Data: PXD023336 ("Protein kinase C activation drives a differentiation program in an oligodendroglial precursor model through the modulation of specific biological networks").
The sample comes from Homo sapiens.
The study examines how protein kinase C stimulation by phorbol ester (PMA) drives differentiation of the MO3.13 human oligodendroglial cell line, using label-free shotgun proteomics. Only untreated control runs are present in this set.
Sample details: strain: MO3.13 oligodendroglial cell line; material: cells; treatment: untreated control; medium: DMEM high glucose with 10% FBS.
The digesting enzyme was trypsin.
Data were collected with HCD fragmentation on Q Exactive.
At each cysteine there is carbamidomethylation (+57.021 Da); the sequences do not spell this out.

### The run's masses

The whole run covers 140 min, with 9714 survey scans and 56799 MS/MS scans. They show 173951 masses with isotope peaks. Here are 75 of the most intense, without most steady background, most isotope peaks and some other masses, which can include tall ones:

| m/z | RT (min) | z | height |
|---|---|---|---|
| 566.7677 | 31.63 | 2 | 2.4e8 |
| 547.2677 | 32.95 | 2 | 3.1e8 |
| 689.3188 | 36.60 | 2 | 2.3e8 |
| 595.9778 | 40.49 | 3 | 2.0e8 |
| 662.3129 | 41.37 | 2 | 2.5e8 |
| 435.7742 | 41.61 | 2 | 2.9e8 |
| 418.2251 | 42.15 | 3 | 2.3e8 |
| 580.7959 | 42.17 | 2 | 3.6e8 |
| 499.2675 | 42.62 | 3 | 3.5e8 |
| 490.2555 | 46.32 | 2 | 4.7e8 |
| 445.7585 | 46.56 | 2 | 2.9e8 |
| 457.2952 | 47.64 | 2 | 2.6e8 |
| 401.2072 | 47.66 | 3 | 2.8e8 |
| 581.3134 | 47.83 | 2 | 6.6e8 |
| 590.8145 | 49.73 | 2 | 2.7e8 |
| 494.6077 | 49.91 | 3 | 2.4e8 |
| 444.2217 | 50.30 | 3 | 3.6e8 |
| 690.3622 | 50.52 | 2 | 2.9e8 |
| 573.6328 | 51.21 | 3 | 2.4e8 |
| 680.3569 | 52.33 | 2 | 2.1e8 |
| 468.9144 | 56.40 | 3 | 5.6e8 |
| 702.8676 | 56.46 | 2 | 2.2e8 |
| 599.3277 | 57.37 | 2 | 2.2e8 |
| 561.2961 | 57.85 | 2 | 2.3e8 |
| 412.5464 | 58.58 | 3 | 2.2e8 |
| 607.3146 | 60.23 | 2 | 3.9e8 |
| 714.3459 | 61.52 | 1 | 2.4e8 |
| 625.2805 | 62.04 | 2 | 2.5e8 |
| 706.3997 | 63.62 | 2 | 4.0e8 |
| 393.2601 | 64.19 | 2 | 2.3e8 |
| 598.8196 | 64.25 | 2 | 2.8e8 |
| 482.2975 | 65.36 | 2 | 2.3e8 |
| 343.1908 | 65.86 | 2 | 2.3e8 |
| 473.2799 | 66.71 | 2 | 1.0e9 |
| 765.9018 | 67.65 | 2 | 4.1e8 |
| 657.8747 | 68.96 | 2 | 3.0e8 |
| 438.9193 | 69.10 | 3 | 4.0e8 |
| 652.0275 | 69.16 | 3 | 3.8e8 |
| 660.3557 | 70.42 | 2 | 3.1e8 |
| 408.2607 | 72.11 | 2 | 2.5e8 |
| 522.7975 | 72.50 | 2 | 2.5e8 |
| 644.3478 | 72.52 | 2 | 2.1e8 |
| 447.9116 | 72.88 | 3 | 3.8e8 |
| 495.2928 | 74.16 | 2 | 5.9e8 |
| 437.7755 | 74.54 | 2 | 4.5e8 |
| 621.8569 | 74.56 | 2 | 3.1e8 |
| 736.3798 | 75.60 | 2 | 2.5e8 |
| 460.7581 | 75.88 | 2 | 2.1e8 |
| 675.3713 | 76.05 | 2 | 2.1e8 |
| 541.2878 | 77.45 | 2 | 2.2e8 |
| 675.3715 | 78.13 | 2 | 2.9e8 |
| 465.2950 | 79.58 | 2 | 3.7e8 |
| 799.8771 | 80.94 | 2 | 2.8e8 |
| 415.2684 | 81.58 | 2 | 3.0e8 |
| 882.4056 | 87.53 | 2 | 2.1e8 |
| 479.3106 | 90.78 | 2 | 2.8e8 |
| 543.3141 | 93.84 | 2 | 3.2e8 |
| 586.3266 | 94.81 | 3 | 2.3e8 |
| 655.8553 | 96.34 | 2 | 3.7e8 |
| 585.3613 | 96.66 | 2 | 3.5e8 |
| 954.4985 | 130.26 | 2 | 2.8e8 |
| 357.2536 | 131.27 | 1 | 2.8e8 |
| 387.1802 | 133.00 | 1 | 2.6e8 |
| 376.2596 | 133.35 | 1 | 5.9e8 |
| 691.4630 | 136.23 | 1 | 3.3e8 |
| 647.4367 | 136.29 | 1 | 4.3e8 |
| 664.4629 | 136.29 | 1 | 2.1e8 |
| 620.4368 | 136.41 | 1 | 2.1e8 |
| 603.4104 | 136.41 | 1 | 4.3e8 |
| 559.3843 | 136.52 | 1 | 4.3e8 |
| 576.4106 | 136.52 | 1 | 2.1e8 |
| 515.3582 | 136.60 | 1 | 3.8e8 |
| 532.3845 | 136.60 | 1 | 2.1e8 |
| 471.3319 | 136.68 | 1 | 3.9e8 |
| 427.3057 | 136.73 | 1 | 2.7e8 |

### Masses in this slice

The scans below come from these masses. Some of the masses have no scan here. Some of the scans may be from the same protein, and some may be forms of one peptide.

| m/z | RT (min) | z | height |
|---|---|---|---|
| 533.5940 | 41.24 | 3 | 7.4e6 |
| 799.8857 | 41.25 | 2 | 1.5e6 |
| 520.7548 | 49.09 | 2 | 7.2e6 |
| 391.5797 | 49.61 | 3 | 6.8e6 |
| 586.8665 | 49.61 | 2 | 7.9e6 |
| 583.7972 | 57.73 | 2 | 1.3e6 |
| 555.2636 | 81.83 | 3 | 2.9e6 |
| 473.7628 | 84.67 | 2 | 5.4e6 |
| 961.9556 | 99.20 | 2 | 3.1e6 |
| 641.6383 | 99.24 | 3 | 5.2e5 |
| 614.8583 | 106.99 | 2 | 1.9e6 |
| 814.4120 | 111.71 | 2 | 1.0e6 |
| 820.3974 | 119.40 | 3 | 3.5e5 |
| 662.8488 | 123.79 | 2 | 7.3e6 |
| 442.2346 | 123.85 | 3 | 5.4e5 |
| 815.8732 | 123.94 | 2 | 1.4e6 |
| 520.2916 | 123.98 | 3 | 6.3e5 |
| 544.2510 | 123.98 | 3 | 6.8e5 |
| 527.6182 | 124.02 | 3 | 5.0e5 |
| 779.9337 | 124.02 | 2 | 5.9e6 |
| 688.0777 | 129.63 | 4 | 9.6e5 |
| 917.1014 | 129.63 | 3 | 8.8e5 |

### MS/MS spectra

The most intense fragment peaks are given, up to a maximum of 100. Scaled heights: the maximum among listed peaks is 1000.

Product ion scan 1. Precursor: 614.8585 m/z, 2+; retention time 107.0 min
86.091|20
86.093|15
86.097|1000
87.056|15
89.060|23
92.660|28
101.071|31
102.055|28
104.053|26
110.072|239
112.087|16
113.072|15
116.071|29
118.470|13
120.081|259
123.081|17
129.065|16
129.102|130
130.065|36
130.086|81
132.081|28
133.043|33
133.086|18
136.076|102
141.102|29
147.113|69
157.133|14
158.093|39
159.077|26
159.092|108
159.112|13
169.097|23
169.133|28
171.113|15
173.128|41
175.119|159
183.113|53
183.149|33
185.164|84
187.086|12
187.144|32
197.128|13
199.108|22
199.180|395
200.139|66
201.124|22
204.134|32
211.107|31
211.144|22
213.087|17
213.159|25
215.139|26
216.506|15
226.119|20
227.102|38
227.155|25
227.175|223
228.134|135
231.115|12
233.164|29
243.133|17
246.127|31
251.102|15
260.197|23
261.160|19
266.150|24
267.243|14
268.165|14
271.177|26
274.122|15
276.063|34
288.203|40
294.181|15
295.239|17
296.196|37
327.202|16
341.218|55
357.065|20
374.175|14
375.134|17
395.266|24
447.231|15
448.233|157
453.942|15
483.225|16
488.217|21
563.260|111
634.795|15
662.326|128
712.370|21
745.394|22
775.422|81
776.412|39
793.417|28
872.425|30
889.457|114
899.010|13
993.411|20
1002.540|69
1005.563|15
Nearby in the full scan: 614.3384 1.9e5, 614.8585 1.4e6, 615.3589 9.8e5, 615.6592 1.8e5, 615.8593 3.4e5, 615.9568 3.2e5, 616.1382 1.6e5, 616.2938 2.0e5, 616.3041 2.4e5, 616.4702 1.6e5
Sequence: LLLNLVDCIR - 99%
Protein: Transformation/transcription domain-associated protein (TRRAP, Q9Y4A5)
Matched peaks: {"imm L/I": 86.097, "a2": 199.180, "b2": 227.175, "y1": 175.119, "y3": 448.233, "internal LN": 228.134, "y5": 662.326, "y7": 889.457, "y4": 563.260, "internal LV-CO": 185.164, "y8": 1002.540, "internal LN-CO": 200.139, "internal LLN": 341.218, "y2": 288.203, "y1-NH3": 158.093, "internal DC": 276.063, "imm C(cam)": 133.043, "internal CI-CO": 246.127, "y7-NH3": 872.425, "y2-NH3": 271.177, "internal LV": 213.159, "internal LVDC": 488.217, "internal VDC": 375.134, "imm R-NH3": 112.087, "internal NLV": 327.202, "internal CI": 274.122, "imm N": 87.056}

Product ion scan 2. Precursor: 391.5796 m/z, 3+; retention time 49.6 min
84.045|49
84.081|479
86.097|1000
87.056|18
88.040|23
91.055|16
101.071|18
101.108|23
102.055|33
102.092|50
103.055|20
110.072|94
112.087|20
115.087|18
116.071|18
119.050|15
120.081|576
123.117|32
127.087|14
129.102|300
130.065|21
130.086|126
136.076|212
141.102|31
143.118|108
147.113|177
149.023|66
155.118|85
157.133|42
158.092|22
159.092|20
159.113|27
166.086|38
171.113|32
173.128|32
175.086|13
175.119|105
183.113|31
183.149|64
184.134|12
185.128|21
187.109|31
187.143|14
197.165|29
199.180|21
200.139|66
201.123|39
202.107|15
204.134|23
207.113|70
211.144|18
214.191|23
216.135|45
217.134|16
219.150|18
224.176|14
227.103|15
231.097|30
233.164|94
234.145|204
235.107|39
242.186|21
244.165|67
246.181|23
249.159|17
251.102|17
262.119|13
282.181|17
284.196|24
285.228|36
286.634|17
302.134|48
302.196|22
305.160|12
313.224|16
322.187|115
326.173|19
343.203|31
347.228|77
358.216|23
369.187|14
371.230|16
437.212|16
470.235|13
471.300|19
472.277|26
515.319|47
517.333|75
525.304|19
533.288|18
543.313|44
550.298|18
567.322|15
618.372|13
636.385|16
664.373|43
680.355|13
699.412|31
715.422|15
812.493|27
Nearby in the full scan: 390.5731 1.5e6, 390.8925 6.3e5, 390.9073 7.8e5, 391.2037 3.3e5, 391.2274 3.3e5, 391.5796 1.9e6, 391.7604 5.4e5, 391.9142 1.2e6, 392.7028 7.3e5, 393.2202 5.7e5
Sequence: KITEAIGIISK - 99%
Protein: Condensin complex subunit 1 (NCAPD2, Q15021)
Matched peaks: {"imm L/I": 86.097, "imm K-NH3": 84.081, "y1-H2O": 129.102, "y2": 234.145, "y1": 147.113, "y1-NH3": 130.086, "y3": 347.228, "y5": 517.333, "imm E-H2O": 84.045, "internal TEA": 302.134, "a5": 515.319, "y2-H2O": 216.135, "b5": 543.313, "imm E": 102.055, "y8-H2O": 812.493, "b4": 472.277, "internal IGI": 284.196, "a2": 214.191, "a1": 101.108, "b2": 242.186, "b5-H2O": 525.304, "internal GIIS": 371.230, "b2-H2O": 224.176}

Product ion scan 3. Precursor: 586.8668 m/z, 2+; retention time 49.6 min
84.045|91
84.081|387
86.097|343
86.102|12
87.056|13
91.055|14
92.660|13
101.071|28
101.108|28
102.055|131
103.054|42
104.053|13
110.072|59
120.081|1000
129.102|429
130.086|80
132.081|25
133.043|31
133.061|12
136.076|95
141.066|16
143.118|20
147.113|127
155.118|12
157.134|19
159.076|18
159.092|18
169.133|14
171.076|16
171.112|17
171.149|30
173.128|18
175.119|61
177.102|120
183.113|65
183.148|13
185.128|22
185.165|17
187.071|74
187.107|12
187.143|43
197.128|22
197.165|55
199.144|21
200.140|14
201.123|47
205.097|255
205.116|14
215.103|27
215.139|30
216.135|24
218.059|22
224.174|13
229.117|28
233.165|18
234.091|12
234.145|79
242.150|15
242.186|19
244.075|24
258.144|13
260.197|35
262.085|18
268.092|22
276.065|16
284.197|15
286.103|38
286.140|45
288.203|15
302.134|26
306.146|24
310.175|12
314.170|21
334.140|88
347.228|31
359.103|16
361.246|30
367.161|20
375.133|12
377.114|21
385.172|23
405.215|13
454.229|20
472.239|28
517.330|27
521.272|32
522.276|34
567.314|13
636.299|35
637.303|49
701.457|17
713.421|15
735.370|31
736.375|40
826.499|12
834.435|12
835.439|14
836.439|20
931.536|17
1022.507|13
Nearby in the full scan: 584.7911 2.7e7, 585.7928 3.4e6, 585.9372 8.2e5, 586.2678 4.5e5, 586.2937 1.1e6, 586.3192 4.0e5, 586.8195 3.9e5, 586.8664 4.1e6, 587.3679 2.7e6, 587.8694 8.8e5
Same neutral mass as scan 2, in a different charge state and at about the same time. Recurring here: scan 2's b2, y1, y2, y3 and y5.
Sequence: KITEAIGIISK - 99%
Protein: Condensin complex subunit 1 (NCAPD2, Q15021)
Matched peaks: {"y1-H2O": 129.102, "imm K-NH3": 84.081, "imm L/I": 86.097, "imm E": 102.055, "y1": 147.113, "imm E-H2O": 84.045, "y1-NH3": 130.086, "y2": 234.145, "y3": 347.228, "a1": 101.108, "y5": 517.330, "y2-H2O": 216.135, "b2": 242.186, "y7": 701.457, "y9": 931.536, "b7": 713.421, "b2-H2O": 224.174, "b8": 826.499}

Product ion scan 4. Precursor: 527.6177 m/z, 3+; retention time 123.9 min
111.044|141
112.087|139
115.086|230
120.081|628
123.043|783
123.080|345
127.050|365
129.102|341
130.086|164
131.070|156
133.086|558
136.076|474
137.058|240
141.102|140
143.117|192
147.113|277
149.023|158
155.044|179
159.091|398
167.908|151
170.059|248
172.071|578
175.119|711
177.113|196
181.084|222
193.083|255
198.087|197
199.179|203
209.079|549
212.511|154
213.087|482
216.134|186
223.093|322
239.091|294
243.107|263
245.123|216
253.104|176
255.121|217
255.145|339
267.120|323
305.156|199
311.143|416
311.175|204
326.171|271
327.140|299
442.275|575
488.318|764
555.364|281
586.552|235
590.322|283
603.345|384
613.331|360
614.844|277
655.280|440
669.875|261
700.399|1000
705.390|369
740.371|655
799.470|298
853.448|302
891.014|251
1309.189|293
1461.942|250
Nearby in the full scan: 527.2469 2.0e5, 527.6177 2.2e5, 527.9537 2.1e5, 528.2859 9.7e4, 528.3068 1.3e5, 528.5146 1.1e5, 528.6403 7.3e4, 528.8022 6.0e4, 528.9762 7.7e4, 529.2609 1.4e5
Sequence: not identified

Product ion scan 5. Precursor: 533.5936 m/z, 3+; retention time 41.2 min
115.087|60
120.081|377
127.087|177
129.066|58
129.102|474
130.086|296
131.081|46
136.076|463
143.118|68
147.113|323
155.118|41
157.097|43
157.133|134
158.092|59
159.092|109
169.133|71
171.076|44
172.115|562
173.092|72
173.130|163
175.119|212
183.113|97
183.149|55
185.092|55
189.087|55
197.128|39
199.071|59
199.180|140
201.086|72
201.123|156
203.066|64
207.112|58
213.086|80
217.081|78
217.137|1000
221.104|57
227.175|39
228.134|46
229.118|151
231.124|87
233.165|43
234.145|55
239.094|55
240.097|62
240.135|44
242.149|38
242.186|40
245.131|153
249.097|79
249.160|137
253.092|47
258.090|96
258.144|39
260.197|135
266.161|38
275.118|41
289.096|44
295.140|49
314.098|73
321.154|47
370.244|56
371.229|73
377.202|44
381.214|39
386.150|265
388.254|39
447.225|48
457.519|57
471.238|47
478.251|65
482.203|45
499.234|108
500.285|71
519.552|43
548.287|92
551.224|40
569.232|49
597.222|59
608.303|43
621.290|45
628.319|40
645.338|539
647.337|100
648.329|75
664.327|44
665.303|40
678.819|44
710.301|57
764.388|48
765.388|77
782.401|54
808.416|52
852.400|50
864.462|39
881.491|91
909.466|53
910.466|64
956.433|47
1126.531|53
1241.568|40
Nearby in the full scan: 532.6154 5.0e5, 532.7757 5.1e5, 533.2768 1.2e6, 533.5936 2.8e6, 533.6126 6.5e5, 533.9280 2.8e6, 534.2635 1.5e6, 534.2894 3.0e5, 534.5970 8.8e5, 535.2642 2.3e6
Sequence: MLLDSEQHPCQLK - 99%
Protein: Pyrroline-5-carboxylate reductase 2 (PYCR2, Q96C36)
Matched peaks: {"a2": 217.137, "y5": 645.338, "y1-H2O": 129.102, "y1": 147.113, "y1-NH3": 130.086, "internal PCQ": 386.150, "b2": 245.131, "y2": 260.197, "internal PCQL": 499.234, "y4": 548.287, "y3-NH3": 371.229, "y7": 910.466, "y3-H2O": 370.244, "y6": 782.401, "y9": 1126.531, "y7-NH3++": 447.225, "y10++": 621.290, "internal SEQH": 482.203, "y5-NH3": 628.319, "y2-H2O": 242.186, "y10": 1241.568, "y3": 388.254}

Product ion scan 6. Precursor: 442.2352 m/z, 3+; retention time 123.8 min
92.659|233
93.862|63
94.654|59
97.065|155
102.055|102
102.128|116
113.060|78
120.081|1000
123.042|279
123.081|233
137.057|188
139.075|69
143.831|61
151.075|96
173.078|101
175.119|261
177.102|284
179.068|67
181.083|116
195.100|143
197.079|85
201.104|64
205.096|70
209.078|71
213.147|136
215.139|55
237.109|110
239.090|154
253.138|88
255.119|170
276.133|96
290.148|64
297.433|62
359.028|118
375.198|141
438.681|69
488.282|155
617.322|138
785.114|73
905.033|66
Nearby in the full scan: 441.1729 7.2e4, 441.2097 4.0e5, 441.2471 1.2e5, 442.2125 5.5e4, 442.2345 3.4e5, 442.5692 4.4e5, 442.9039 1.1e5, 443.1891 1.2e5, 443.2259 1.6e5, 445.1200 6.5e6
Sequence: GFAAFLTELAER - 99%
Protein: Condensin complex subunit 1 (NCAPD2, Q15021)
Matched peaks: {"imm F": 120.081, "a2": 177.102, "y1": 175.119, "y4": 488.282, "y3": 375.198, "y5": 617.322, "imm E": 102.055, "b3": 276.133, "b2": 205.096, "internal FAA": 290.148}

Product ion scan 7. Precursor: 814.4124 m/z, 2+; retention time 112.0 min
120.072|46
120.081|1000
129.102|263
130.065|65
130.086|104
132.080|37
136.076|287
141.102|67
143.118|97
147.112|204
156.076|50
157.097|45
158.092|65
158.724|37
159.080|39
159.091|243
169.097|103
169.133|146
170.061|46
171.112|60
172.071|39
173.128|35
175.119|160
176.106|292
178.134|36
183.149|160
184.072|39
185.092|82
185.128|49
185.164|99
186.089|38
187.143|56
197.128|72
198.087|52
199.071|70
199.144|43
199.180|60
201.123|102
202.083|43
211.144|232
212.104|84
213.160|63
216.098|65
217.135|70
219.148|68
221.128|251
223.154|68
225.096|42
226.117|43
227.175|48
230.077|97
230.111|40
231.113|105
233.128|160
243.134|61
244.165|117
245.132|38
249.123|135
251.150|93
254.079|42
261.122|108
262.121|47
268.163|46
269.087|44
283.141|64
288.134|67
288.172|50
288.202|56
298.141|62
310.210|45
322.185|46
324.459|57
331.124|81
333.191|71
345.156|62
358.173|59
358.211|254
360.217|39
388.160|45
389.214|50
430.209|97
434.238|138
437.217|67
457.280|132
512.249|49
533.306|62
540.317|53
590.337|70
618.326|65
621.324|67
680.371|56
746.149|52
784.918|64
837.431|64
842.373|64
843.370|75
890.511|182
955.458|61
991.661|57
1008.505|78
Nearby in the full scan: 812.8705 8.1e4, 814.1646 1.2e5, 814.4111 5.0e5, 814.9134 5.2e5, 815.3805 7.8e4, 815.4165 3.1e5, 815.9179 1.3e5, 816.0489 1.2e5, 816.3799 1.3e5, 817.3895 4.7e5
Sequence: FTNDPYPLFVTWK - 99%
Protein: AMMECR1-like protein (AMMECR1L, Q6DCA0)
Matched peaks: {"imm F": 120.081, "imm Y": 136.076, "y1-H2O": 129.102, "internal PLF": 358.211, "a2": 221.128, "imm W": 159.091, "y1": 147.112, "y7": 890.511, "y3": 434.238, "b2": 249.123, "internal PLFV": 457.280, "b2-H2O": 231.113, "y1-NH3": 130.086, "internal TND": 331.124, "y2": 333.191, "internal PYPLF": 618.326, "b3-H2O": 345.156, "y4": 533.306, "internal PYP": 358.173, "y5": 680.371}

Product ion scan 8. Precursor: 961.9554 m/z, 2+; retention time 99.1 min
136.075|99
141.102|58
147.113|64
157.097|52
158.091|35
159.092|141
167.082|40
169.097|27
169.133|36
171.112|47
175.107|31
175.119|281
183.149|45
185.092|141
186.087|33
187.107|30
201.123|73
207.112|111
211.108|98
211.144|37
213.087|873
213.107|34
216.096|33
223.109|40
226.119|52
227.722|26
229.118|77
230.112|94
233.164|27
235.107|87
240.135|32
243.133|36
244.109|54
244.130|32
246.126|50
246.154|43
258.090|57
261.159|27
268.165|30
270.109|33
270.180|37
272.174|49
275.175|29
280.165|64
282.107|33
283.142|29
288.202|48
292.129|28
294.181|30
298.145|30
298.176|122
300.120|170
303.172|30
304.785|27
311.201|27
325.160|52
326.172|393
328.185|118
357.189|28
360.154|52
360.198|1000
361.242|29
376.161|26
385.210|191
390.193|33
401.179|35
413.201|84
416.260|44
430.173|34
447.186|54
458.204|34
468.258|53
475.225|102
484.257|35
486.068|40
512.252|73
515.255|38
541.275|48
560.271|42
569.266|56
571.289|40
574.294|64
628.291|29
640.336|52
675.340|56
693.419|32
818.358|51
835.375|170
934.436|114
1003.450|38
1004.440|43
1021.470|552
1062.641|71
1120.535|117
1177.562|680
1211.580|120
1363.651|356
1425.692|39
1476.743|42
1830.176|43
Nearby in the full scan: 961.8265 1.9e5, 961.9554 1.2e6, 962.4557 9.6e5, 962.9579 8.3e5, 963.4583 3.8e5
Sequence: FSPDLWGVSVCTVDGQR - 99%
Protein: Glutaminase kidney isoform, mitochondrial (GLS, O94925)
Matched peaks: {"y3": 360.198, "internal PD": 213.087, "y11": 1177.562, "y9": 1021.470, "internal PDL": 326.172, "y12": 1363.651, "y1": 175.119, "y7": 835.375, "internal SPD": 300.120, "imm W": 159.092, "internal SP": 185.092, "y10": 1120.535, "y8": 934.436, "a2": 207.112, "y4": 475.225, "b2": 235.107, "internal SPDL": 413.201, "internal DL": 229.118, "internal TV": 201.123, "internal PDLW": 512.252, "y5": 574.294, "y6": 675.340, "internal WG": 244.109, "b4": 447.186, "internal GV": 157.097, "internal GVS-H2O": 226.119, "y9-NH3": 1004.440, "b5": 560.271, "internal SP-H2O": 167.082, "y9-H2O": 1003.450, "y1-NH3": 158.091, "y4-NH3": 458.204, "internal GQ": 186.087, "internal SPD-H2O": 282.107, "internal GVS": 244.130, "internal VS": 187.107, "internal LWG": 357.189, "internal VS-H2O": 169.097}

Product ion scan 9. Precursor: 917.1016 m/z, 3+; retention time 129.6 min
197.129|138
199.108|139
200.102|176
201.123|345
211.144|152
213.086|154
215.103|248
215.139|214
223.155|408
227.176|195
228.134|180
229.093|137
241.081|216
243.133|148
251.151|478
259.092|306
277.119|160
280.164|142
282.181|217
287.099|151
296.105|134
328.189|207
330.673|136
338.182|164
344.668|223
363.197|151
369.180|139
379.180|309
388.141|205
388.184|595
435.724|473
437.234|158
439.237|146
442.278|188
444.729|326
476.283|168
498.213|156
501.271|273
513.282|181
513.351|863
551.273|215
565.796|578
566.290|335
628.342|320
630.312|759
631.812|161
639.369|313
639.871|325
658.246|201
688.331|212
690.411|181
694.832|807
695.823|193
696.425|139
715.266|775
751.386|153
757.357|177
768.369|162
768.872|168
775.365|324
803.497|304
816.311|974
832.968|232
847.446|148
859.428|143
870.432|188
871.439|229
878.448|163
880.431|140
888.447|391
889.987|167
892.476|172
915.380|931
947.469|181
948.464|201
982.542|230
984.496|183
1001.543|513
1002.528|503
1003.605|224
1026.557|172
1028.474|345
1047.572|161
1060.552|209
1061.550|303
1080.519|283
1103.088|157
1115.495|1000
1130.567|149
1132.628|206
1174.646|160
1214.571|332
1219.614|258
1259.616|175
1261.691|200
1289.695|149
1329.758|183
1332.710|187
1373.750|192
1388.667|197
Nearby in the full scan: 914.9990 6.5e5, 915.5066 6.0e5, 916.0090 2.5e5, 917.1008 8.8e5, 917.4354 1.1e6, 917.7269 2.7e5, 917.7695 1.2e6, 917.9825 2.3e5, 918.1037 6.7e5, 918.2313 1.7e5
Sequence: HLWNHSIIEEEFVSLVTGCCYR - 99%
Protein: Condensin complex subunit 1 (NCAPD2, Q15021)
Matched peaks: {"y9": 1115.495, "y6": 816.311, "y7": 915.380, "b11++": 694.832, "y5": 715.266, "b10++": 630.312, "b6++": 388.184, "b9++": 565.796, "b8": 1001.543, "b2": 251.151, "b7-H2O++": 435.724, "a2": 223.155, "b7": 888.447, "internal SI": 201.123, "y8": 1028.474, "y10": 1214.571, "b7++": 444.729, "b6": 775.365, "b6-H2O++": 379.180, "internal EE": 259.092, "b8++": 501.271, "b5++": 344.668, "internal EE-H2O": 241.081, "b4": 551.273, "internal IE-CO": 215.139, "b5": 688.331, "y4": 658.246, "b11": 1388.667, "internal II": 227.176, "b7-H2O": 870.432, "b8-NH3": 984.496, "b6-H2O": 757.357, "b10": 1259.616, "b12++ isotope": 768.872, "y2": 338.182, "b12++": 768.369, "internal EF": 277.119, "b3": 437.234, "y3": 498.213, "b9": 1130.567, "internal IE": 243.133}

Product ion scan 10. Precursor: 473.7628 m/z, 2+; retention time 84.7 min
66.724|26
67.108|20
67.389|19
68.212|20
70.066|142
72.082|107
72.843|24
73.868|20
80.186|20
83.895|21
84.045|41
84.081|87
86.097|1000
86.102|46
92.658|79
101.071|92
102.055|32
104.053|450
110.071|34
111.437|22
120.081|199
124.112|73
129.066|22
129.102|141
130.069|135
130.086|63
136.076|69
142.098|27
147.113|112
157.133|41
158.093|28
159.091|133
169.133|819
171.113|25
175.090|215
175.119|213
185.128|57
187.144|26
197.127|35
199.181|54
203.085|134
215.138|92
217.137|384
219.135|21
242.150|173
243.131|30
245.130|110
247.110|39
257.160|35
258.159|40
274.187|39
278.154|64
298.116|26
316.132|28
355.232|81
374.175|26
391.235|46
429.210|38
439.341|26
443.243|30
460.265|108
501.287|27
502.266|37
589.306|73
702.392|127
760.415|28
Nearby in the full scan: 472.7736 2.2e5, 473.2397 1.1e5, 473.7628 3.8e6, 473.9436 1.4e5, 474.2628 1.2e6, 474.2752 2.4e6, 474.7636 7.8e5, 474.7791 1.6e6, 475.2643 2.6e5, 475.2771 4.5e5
Sequence: LMLEWVR - 99%
Protein: Protein SAAL1 (SAAL1, Q96ER3)
Matched peaks: {"imm L/I": 86.097, "imm M": 104.053, "a2": 217.137, "y1": 175.119, "imm W": 159.091, "y5": 702.392, "b2": 245.130, "y3": 460.265, "imm V": 72.082, "internal LE-CO": 215.138, "y4": 589.306, "imm E-H2O": 84.045, "y2": 274.187, "internal LEW": 429.210, "y2-NH3": 257.160, "imm E": 102.055, "y3-NH3": 443.243, "internal LE": 243.131, "y1-NH3": 158.093, "internal MLE": 374.175}

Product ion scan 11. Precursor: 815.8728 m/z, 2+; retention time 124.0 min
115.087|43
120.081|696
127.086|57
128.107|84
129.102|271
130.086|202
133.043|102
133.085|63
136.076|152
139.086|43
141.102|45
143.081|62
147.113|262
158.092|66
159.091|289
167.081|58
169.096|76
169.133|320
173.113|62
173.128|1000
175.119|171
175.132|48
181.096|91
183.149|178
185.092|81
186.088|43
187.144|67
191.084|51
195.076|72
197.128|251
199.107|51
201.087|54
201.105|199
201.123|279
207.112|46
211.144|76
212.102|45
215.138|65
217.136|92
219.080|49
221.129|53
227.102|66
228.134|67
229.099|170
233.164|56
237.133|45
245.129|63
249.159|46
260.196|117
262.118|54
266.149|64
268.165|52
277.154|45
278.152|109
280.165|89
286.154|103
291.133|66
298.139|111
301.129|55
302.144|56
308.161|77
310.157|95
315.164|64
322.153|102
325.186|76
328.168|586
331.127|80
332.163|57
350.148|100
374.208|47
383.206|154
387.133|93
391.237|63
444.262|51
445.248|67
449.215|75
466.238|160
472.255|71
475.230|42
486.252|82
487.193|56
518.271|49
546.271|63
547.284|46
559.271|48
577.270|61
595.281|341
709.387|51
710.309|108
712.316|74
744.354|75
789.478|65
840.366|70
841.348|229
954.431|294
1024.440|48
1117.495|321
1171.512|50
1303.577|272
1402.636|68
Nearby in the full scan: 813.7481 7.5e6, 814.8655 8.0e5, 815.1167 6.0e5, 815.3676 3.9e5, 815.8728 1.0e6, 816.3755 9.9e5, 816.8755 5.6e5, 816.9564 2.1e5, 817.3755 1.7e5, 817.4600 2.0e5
Sequence: MPVWYIMDEFGSR - 99%
Protein: Tubulin--tyrosine ligase-like protein 12 (TTLL12, Q14166)
Matched peaks: {"imm F": 120.081, "b3": 328.168, "y5": 595.281, "y9": 1117.495, "y8": 954.431, "imm W": 159.091, "y10": 1303.577, "y7": 841.348, "a2": 201.105, "y1": 175.119, "b2": 229.099, "y4": 466.238, "internal PVW": 383.206, "imm Y": 136.076, "y6": 710.309, "b3-H2O": 310.157, "y4-NH3": 449.215, "y11": 1402.636, "y1-NH3": 158.092, "internal PVWY": 546.271, "y5-H2O": 577.270, "y3-NH3": 302.144}

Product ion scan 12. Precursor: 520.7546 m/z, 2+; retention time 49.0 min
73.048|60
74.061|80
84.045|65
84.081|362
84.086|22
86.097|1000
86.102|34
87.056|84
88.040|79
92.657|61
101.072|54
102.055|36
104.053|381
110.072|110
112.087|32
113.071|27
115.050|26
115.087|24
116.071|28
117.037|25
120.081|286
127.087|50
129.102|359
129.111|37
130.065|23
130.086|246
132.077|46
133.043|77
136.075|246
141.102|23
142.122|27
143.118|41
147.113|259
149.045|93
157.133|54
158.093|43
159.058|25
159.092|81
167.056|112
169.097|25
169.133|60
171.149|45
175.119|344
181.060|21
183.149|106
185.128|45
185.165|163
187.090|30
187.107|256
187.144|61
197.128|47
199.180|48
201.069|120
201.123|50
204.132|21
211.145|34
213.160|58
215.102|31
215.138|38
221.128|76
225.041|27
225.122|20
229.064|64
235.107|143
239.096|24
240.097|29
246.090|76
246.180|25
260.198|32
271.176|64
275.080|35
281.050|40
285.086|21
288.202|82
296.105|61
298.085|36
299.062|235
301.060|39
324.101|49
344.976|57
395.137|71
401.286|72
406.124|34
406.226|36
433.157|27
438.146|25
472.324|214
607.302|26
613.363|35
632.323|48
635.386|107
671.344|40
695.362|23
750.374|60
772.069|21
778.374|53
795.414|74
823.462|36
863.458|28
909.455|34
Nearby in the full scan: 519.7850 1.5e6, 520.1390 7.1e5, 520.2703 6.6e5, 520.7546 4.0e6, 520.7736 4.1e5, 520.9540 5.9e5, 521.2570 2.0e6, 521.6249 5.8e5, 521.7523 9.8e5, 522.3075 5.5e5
Sequence: MNCYALIR - 99%
Protein: Condensin complex subunit 1 (NCAPD2, Q15021)
Matched peaks: {"imm L/I": 86.097, "imm M": 104.053, "y1": 175.119, "imm Y": 136.075, "y4": 472.324, "y5": 635.386, "imm N": 87.056, "y2": 288.202, "imm C(cam)": 133.043, "b2": 246.090, "y6": 795.414, "y3": 401.286, "internal CYA": 395.137, "y2-NH3": 271.176, "b2-NH3": 229.064, "y1-NH3": 158.093, "y7": 909.455, "b3": 406.124, "imm R-NH3": 112.087, "internal NCY": 438.146}

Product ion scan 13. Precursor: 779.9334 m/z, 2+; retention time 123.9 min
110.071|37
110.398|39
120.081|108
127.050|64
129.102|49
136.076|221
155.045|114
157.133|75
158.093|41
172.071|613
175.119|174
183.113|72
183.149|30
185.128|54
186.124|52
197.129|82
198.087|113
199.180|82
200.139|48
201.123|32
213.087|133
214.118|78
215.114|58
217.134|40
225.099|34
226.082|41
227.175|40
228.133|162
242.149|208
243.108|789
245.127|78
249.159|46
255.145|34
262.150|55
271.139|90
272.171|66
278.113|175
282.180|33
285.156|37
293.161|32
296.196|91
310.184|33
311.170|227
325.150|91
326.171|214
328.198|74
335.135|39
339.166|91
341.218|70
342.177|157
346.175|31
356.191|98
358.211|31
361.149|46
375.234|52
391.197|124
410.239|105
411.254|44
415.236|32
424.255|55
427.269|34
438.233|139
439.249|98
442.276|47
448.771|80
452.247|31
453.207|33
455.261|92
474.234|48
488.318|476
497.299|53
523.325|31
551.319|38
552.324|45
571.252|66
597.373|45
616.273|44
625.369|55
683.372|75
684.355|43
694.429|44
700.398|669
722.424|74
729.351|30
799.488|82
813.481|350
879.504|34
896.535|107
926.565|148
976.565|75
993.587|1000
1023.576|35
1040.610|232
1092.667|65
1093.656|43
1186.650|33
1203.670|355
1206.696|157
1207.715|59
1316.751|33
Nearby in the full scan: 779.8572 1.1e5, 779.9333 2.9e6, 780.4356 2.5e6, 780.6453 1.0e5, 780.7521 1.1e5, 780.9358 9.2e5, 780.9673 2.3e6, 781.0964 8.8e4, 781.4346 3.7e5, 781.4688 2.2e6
Sequence: GNAIYNLLPDIISR - 99%
Protein: Condensin complex subunit 1 (NCAPD2, Q15021)
Matched peaks: {"b3": 243.108, "y6": 700.398, "b2": 172.071, "y4": 488.318, "y10": 1203.670, "y7": 813.481, "y9": 1040.610, "imm Y": 136.076, "internal LPD": 326.171, "internal YN": 278.113, "y1": 175.119, "internal NL": 228.133, "y8": 926.565, "internal PD": 213.087, "internal IYN": 391.197, "b2-NH3": 155.045, "b4": 356.191, "b4-NH3": 339.166, "internal LL-CO": 199.180, "y2-NH3": 245.127, "y6-NH3": 683.372, "internal AI-CO": 157.133, "a4": 328.198, "internal IS-H2O": 183.113, "internal NLL": 341.218, "a3": 215.114, "y2": 262.150, "internal AI": 185.128, "y3": 375.234, "internal NL-CO": 200.139, "b6-NH3": 616.273, "b3-NH3": 226.082, "y1-NH3": 158.093, "internal LL": 227.175, "y9-NH3": 1023.576, "b3-H2O": 225.099, "y11": 1316.751, "y10-NH3": 1186.650, "internal IS": 201.123, "y3-NH3": 358.211, "b7-NH3": 729.351}

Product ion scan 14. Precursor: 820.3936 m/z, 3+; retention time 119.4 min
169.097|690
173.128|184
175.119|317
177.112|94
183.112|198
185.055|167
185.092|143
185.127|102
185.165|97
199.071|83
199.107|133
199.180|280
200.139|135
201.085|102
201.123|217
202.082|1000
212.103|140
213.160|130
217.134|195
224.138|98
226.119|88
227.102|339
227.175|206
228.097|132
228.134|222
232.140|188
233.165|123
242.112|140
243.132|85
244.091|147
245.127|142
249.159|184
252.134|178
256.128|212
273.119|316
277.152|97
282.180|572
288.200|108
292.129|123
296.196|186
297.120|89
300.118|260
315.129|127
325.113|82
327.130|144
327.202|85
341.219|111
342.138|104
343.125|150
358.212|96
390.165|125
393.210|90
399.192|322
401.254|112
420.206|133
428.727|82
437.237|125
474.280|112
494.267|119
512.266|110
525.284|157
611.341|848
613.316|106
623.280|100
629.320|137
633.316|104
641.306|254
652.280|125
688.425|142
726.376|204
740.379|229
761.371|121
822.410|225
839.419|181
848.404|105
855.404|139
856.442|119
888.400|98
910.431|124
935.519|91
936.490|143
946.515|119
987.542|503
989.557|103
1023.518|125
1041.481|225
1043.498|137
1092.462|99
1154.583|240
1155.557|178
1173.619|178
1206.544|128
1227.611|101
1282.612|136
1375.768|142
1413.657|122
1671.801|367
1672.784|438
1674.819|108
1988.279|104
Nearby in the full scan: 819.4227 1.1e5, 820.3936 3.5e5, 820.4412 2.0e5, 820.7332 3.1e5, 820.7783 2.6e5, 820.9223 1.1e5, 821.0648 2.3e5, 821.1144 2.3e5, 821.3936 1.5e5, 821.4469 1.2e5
Sequence: SNASPAIFPEYQLWEDHWIR - 90%
Protein: Transformation/transcription domain-associated protein (TRRAP, Q9Y4A5)
Matched peaks: {"b2": 202.082, "y4": 611.341, "internal PAI": 282.180, "y12": 1671.801, "y1": 175.119, "b3": 273.119, "y8": 1154.583, "y7": 1041.481, "internal ASP": 256.128, "y5": 726.376, "b2-NH3": 185.055, "b4-NH3": 343.125, "a3": 245.127, "y6": 855.404, "y9": 1282.612, "internal PEY": 390.165, "y3": 474.280, "y2": 288.200, "y9-NH3++": 633.316, "b4-H2O": 342.138, "internal IFP": 358.212}

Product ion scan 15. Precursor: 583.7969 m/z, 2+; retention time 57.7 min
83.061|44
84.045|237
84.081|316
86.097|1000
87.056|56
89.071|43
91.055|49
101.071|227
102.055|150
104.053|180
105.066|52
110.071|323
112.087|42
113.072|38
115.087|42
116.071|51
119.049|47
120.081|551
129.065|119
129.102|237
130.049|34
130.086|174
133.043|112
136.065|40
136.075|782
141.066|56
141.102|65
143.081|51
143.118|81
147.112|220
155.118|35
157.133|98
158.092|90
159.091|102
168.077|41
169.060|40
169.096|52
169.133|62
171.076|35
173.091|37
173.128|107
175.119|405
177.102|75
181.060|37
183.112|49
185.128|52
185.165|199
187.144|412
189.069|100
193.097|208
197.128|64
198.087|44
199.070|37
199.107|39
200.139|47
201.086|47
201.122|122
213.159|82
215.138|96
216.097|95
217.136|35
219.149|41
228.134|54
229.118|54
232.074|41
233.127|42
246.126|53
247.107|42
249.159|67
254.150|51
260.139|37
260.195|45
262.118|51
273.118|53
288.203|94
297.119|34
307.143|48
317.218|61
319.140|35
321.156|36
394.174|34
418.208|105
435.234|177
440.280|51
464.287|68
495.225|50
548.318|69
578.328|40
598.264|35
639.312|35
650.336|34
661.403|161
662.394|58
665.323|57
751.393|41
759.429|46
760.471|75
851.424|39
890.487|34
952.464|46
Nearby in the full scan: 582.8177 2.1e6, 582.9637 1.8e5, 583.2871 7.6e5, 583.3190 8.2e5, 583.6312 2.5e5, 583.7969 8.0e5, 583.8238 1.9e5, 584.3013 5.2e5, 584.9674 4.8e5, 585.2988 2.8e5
Sequence: TITWGITSCK - 99%
Protein: Transformation/transcription domain-associated protein (TRRAP, Q9Y4A5)
Matched peaks: {"imm L/I": 86.097, "a2": 187.144, "imm K-NH3": 84.081, "y1-H2O": 129.102, "y1": 147.112, "y1-NH3": 130.086, "imm C(cam)": 133.043, "imm W": 159.091, "b2": 215.138, "b2-H2O": 197.128, "y6": 665.323, "y4": 495.225, "y2": 307.143, "y8": 952.464, "y7": 851.424, "y3": 394.174}

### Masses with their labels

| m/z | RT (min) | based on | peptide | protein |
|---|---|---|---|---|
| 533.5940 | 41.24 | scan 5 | MLLDSEQHPCQLK | PYCR2 |
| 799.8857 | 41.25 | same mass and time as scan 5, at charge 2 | MLLDSEQHPCQLK | PYCR2 |
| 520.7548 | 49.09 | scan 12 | MNCYALIR | NCAPD2 |
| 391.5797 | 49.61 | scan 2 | KITEAIGIISK | NCAPD2 |
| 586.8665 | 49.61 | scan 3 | KITEAIGIISK | NCAPD2 |
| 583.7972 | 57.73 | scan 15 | TITWGITSCK | TRRAP |
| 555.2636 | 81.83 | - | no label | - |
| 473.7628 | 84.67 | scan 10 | LMLEWVR | SAAL1 |
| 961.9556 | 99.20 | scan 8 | FSPDLWGVSVCTVDGQR | GLS |
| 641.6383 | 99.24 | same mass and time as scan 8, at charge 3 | FSPDLWGVSVCTVDGQR | GLS |
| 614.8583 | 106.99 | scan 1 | LLLNLVDCIR | TRRAP |
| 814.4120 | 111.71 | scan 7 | FTNDPYPLFVTWK | AMMECR1L |
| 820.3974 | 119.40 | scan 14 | SNASPAIFPEYQLWEDHWIR | TRRAP |
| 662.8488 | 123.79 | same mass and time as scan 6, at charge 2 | GFAAFLTELAER | NCAPD2 |
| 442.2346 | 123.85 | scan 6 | GFAAFLTELAER | NCAPD2 |
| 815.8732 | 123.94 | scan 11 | MPVWYIMDEFGSR | TTLL12 |
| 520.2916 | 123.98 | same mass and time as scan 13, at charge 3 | GNAIYNLLPDIISR | NCAPD2 |
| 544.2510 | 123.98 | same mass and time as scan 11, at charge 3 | MPVWYIMDEFGSR | TTLL12 |
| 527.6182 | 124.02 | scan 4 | no label | - |
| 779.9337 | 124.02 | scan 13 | GNAIYNLLPDIISR | NCAPD2 |
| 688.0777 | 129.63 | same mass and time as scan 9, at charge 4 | HLWNHSIIEEEFVSLVTGCCYR | NCAPD2 |
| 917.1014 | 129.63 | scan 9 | HLWNHSIIEEEFVSLVTGCCYR | NCAPD2 |

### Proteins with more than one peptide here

- Scans 1, 14 and 15: 3 peptides of Transformation/transcription domain-associated protein (TRRAP, Q9Y4A5). These scans cover residues 422-431, 559-568 and 2807-2826 of its 3859 residues.
- Scans 2, 3, 6, 9, 12 and 13: 5 peptides of Condensin complex subunit 1 (NCAPD2, Q15021). These scans cover residues 119-126, 183-204, 299-310, 633-643 and 1160-1173 of its 1401 residues.